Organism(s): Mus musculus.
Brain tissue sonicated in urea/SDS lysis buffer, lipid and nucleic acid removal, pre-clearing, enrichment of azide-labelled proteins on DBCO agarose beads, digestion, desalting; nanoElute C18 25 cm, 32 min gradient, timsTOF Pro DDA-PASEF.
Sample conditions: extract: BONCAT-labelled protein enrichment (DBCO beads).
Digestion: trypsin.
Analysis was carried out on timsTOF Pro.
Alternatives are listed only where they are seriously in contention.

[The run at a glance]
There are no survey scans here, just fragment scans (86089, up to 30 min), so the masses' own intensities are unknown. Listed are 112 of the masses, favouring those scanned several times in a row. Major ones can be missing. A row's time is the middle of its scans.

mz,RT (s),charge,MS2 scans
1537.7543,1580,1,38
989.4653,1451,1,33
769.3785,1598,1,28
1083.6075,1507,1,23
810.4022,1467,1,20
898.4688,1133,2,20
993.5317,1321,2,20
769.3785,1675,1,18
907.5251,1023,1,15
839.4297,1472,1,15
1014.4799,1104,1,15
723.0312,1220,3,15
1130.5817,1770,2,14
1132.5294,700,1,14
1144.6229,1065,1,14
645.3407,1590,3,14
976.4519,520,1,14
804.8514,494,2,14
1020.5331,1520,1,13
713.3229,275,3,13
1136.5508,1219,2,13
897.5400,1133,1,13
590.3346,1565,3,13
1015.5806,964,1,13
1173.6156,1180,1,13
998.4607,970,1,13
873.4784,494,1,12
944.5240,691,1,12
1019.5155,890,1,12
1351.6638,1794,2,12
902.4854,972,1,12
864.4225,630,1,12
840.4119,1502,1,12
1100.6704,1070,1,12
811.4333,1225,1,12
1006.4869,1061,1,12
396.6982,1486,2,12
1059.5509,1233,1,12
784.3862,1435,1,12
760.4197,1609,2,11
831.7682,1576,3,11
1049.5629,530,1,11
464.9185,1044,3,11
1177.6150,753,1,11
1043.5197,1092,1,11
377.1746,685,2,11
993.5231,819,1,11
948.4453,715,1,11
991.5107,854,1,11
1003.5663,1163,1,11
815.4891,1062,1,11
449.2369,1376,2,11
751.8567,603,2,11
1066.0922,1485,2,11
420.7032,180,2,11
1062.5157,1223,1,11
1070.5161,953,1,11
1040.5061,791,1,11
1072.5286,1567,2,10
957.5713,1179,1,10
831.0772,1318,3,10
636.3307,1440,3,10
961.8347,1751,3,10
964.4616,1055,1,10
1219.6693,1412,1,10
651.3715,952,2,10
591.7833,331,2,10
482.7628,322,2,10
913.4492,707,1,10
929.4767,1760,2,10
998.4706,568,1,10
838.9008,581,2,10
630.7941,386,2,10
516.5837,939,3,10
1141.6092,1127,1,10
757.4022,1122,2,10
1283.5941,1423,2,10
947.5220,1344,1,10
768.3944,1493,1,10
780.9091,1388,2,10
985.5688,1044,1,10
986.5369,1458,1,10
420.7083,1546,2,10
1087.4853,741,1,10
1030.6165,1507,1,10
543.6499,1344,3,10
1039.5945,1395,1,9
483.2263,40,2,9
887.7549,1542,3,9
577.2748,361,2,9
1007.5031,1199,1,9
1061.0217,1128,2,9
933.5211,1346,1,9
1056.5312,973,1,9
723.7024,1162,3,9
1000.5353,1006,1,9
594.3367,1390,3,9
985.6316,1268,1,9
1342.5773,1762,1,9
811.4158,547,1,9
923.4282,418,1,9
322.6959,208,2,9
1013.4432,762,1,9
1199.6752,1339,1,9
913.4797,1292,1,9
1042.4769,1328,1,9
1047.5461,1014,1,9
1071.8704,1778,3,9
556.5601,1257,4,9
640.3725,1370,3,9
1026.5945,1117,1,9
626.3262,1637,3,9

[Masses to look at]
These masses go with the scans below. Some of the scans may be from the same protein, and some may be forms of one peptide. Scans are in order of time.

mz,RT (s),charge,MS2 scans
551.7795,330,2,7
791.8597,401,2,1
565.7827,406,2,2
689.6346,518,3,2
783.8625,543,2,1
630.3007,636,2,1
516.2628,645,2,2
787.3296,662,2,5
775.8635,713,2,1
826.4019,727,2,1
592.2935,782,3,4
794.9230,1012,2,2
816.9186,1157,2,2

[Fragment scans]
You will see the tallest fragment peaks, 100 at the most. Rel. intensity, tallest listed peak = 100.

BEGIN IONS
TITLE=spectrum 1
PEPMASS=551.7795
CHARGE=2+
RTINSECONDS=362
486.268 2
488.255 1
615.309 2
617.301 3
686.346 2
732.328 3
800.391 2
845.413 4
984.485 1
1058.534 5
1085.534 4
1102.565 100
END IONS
Interpreted peaks: 488.26 y4, 617.30 y5, 732.33 y6, 845.41 y7, 486.27 b4, 615.31 b5, 686.35 b6, 800.39 b7, 984.49 y8-NH3, 1102.57 parent
Peptide: TRIDEANQR
Posterior probability: 90%
From: Synaptosomal-associated protein 25 (Snap25, P60879)

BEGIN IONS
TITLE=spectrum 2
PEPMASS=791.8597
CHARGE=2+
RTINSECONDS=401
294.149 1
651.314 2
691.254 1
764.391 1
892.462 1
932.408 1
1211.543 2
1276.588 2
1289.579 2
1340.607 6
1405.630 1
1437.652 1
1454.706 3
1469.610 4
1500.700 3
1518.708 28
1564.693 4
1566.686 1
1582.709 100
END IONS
Interpreted peaks: 294.15 y2, 651.31 y5, 764.39 y6, 892.46 y7, 1211.54 y10, 1340.61 y11, 1469.61 y12, 691.25 b6, 932.41 b8, 1289.58 b11, 1276.59 y11-CH4SO, 1405.63 y12-CH4SO, 1582.71 parent
Peptide: IEEGM[Oxidation]DQINKDM[Oxidation]K
Posterior probability: 90%
From: Synaptosomal-associated protein 25 (Snap25, P60879)

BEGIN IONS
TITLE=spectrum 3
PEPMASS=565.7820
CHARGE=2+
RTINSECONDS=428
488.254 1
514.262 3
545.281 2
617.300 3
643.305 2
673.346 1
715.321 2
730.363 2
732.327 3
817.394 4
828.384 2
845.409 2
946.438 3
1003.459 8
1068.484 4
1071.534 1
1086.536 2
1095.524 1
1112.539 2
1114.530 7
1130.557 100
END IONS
Interpreted peaks: 488.25 y4, 617.30 y5, 732.33 y6, 845.41 y7, 514.26 b4, 643.31 b5, 828.38 b7, 1130.56 parent
Peptide: [Formyl]-TRIDEANQR
Posterior probability: 30%
Other possibilities: T[Formyl]RIDEANQR, 5%; something else, 65%
From: Synaptosomal-associated protein 25 (Snap25, P60879), if the peptide is right

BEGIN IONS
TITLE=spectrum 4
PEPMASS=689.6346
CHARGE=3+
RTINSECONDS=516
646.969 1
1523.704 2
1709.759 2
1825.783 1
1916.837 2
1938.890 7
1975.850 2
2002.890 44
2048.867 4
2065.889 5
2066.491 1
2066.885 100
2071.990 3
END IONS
Interpreted peaks: 1523.70 y11, 1709.76 y13, 2066.89 parent
Peptide: [Acetyl]-AEDADM[Oxidation]RNELEEM[Oxidation]QRR
Posterior probability: 60%
Other possibilities: something else, 40%
From: Synaptosomal-associated protein 25 (Snap25, P60879), if the peptide is right

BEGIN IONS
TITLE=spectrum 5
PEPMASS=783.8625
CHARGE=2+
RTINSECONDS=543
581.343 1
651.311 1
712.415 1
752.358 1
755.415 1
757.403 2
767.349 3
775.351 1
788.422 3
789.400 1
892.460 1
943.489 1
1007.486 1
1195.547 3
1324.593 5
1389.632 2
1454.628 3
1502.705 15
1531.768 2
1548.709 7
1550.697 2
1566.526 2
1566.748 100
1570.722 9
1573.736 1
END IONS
Relative to scan 2, this peptide measures about 15.99 Da lighter. Shared peaks include scan 2's y5 and y7. Moved by the same mass: that scan's y10 to 1195.55, y11 to 1324.59.
Interpreted peaks: 651.31 y5, 892.46 y7, 1007.49 y8, 1195.55 y10, 1324.59 y11, 943.49 y8-CH4SO, 1389.63 y12-CH4SO, 775.35 parent-NH3++
Peptide: IEEGMDQINKDM[Oxidation]K
Posterior probability: 90%
From: Synaptosomal-associated protein 25 (Snap25, P60879)

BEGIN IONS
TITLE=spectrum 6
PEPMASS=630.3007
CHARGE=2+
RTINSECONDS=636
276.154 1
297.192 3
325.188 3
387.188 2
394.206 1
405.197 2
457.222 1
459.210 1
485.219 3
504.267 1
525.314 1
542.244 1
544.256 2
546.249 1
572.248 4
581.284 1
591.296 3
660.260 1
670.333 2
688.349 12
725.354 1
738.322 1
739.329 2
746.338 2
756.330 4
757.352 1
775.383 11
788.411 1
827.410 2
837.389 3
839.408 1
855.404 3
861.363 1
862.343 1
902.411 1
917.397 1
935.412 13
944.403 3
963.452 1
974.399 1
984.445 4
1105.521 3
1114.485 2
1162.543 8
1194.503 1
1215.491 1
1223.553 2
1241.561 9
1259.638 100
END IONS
Interpreted peaks: 276.15 y2, 405.20 y3, 504.27 y4, 591.30 y5, 688.35 y6, 775.38 y7, 935.41 y8, 1105.52 y10, 1162.54 y11, 325.19 b4, 485.22 b5, 572.25 b6, 756.33 b8, 855.40 b9, 984.45 b10, 387.19 y3-H2O, 670.33 y6-H2O, 917.40 y8-H2O, 459.21 y8-H2O++, 544.26 y10-H2O++, 738.32 b8-H2O, 837.39 b9-H2O, 297.19 a4, 457.22 a5, 827.41 a9, 542.24 int PSVEE
Peptide: PGGLC[Carbamidomethyl]SPSVEEK
Posterior probability: 99%
From: BRI3-binding protein (Bri3bp, Q8BXV2)

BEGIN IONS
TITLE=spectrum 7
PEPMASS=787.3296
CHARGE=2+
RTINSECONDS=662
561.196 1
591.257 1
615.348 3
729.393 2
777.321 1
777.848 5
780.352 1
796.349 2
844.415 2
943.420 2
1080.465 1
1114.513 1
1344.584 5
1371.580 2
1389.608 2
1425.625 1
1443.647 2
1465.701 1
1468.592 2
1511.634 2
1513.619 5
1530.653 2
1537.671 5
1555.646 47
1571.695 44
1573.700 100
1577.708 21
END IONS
Interpreted peaks: none made
Peptide: no reliable match

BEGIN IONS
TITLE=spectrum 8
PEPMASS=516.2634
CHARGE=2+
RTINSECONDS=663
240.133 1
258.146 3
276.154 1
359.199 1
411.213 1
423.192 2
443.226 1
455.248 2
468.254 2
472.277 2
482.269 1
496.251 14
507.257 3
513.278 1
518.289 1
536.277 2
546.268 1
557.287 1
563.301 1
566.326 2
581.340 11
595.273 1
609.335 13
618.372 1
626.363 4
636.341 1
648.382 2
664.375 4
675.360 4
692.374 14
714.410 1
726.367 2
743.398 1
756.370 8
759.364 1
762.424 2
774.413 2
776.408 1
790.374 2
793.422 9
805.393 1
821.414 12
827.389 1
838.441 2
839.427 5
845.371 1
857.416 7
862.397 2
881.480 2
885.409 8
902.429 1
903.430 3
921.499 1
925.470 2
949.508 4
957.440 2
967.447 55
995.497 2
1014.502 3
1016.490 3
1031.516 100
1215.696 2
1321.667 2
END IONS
Interpreted peaks: 276.15 y2, 423.19 y3, 536.28 y4, 692.37 y5, 496.25 b4, 609.34 b5, 756.37 b6, 885.41 b7, 258.15 y2-H2O, 472.28 y4-CH4SO, 675.36 y5-NH3, 790.37 y6-NH3, 821.41 b7-CH4SO, 468.25 a4, 581.34 a5, 857.42 a7, 507.26 parent-H2O++, 1031.52 parent, 546.27 int RIM[Oxidation]E
Peptide: [Gln->pyro-Glu]-QIDRIM[Oxidation]EK
Posterior probability: 99%
From: Synaptosomal-associated protein 25 (Snap25, P60879)

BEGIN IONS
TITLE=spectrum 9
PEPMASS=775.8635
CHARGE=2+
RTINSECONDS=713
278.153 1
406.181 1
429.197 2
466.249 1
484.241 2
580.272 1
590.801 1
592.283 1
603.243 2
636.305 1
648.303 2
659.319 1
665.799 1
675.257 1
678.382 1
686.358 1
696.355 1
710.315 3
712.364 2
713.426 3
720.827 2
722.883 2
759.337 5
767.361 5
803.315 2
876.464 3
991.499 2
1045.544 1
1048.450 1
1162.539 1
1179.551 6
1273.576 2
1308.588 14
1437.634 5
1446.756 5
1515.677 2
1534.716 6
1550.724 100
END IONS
Compared with scan 5, this peptide measures about 16.00 Da lighter. Moved by the same mass: scan 5's y7 to 876.46, y8 to 991.50, y10 to 1179.55, y11 to 1308.59.
Interpreted peaks: 278.15 y2, 876.46 y7, 991.50 y8, 1179.55 y10, 1308.59 y11, 1437.63 y12, 429.20 b4, 675.26 b6, 803.32 b7, 1273.58 b11, 1162.54 y10-NH3, 710.32 y12-H2O++, 767.36 parent-NH3++, 1550.72 parent
Peptide: IEEGMDQINKDMK
Posterior probability: 99%
From: Synaptosomal-associated protein 25 (Snap25, P60879)

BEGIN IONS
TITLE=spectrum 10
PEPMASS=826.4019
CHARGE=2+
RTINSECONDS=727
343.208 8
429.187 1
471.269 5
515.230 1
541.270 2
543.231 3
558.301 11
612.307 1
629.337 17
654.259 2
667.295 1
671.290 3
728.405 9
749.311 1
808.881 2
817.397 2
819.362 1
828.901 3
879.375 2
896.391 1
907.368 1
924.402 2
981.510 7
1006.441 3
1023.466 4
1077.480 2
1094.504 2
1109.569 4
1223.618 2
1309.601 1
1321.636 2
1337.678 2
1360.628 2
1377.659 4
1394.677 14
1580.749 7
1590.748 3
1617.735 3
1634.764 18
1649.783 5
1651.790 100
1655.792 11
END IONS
Interpreted peaks: 343.21 y3, 471.27 y4, 558.30 y5, 629.34 y6, 728.41 y7, 981.51 y10, 1109.57 y11, 1223.62 y12, 612.31 y12++, 1394.68 y14, 1580.75 y15, 429.19 b4, 543.23 b5, 671.29 b6, 924.40 b9, 1023.47 b10, 1094.50 b11, 1309.60 b13, 541.27 y5-NH3, 1377.66 y14-NH3, 654.26 b6-NH3, 907.37 b9-NH3, 1006.44 b10-NH3, 1077.48 b11-NH3, 817.40 parent-H2O++, 1651.79 parent
Peptide: AWGNNQD[Dehydrated]GVVASQPAR
Posterior probability: 85%
Other possibilities: something else, 15%
From: Synaptosomal-associated protein 25 (Snap25, P60879)

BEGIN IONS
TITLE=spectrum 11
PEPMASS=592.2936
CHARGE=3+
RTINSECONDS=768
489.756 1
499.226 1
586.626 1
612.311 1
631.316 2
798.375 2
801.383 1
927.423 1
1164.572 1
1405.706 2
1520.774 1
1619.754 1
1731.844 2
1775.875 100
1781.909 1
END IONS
Interpreted peaks: 499.23 b4, 612.31 b5, 798.38 b7, 927.42 b8, 631.32 y5-NH3, 586.63 parent-NH3+++
Peptide: [Formyl]-RADQLADESLESTRR
Posterior probability: 35%
Other possibilities: something else, 65%
From: Synaptosomal-associated protein 25 (Snap25, P60879), if the peptide is right

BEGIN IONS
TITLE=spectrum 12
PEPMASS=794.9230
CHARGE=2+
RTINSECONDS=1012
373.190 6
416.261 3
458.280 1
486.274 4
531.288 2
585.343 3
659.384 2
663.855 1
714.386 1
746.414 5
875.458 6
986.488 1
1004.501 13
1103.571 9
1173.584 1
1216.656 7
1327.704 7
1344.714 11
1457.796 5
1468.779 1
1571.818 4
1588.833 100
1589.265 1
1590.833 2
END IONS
Interpreted peaks: 416.26 y4, 531.29 y5, 659.38 y6, 746.41 y7, 875.46 y8, 1004.50 y9, 1103.57 y10, 1216.66 y11, 1344.71 y12, 1457.80 y13, 373.19 b3, 486.27 b4, 585.34 b5, 714.39 b6, 1173.58 b10, 986.49 y9-H2O, 663.86 y12-H2O++, 458.28 a4, 1588.83 parent
Peptide: MLQLVEESKDAGIR
Posterior probability: 99%
From: Synaptosomal-associated protein 25 (Snap25, P60879)

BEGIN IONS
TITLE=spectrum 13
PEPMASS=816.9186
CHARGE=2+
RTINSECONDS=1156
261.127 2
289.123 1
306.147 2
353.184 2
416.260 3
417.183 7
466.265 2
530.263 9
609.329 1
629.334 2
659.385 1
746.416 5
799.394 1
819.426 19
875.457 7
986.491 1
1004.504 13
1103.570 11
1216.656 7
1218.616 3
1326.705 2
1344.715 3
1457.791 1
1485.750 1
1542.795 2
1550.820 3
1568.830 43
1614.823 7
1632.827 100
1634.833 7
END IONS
Compared with scan 12, this peptide measures about 43.99 Da heavier. The peaks in common include that scan's y6, y7, y8, y9, y10, y11, y12 and y13. Shifted by that mass: that scan's b3 to 417.18, b4 to 530.26, b5 to 629.33.
Interpreted peaks: 416.26 y4, 659.39 y6, 746.42 y7, 875.46 y8, 1004.50 y9, 1103.57 y10, 1216.66 y11, 1344.72 y12, 1457.79 y13, 289.12 b2, 417.18 b3, 530.26 b4, 629.33 b5, 986.49 y9-H2O, 1326.71 y12-H2O, 353.18 b3-CH4SO, 466.27 b4-CH4SO, 261.13 a2, 1632.83 parent
Peptide: [Formyl]-M[Oxidation]LQLVEESKDAGIR
Posterior probability: 90%
From: Synaptosomal-associated protein 25 (Snap25, P60879)

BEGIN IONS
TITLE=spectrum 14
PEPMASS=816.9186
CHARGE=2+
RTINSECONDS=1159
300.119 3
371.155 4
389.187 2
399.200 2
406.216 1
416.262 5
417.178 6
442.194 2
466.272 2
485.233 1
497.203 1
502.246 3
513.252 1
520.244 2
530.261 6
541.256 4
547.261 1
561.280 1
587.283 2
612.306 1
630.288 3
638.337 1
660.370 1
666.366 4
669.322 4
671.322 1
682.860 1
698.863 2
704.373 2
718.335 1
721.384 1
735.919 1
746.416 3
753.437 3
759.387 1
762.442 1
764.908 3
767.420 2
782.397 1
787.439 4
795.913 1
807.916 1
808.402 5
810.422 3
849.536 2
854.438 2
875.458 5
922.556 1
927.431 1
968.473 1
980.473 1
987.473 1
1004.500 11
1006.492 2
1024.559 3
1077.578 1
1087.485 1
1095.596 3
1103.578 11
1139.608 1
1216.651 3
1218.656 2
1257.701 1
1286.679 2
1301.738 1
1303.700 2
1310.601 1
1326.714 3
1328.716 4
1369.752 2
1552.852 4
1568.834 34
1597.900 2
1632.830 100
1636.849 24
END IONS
Interpreted peaks: 416.26 y4, 746.42 y7, 875.46 y8, 1004.50 y9, 1103.58 y10, 1216.65 y11, 417.18 b3, 530.26 b4, 987.47 y9-NH3, 612.31 b5-NH3, 389.19 a3, 807.92 parent-H2O++, 808.40 parent-NH3++, 1632.83 parent
Peptide: [Formyl]-M[Oxidation]LQLVEESKDAGIR
Posterior probability: 35%
Other possibilities: something else, 65%
From: Synaptosomal-associated protein 25 (Snap25, P60879), if the peptide is right

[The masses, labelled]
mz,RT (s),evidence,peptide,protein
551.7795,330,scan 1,TRIDEANQR,Snap25
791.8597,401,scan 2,IEEGM[Oxidation]DQINKDM[Oxidation]K,Snap25
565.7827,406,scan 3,[Formyl]-TRIDEANQR (only a guess),"Snap25, if the peptide is right"
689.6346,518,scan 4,[Acetyl]-AEDADM[Oxidation]RNELEEM[Oxidation]QRR (uncertain),"Snap25, if the peptide is right"
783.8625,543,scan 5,IEEGMDQINKDM[Oxidation]K,Snap25
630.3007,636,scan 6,PGGLC[Carbamidomethyl]SPSVEEK,Bri3bp
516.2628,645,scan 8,[Gln->pyro-Glu]-QIDRIM[Oxidation]EK,Snap25
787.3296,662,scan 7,unassigned,-
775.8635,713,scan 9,IEEGMDQINKDMK,Snap25
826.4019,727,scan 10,AWGNNQD[Dehydrated]GVVASQPAR,Snap25
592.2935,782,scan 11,[Formyl]-RADQLADESLESTRR (only a guess),"Snap25, if the peptide is right"
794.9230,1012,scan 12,MLQLVEESKDAGIR,Snap25
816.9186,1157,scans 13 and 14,[Formyl]-M[Oxidation]LQLVEESKDAGIR,Snap25

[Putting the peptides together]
- Scans 1, 2, 5, 8, 9, 10, 12 and 13: 5 peptides of Synaptosomal-associated protein 25 (Snap25, P60879). These scans cover residues 32-45, 60-72, 104-119, 177-184 and 190-198 of its 206 residues. Scans 3, 4, 11 and 14 may belong here too.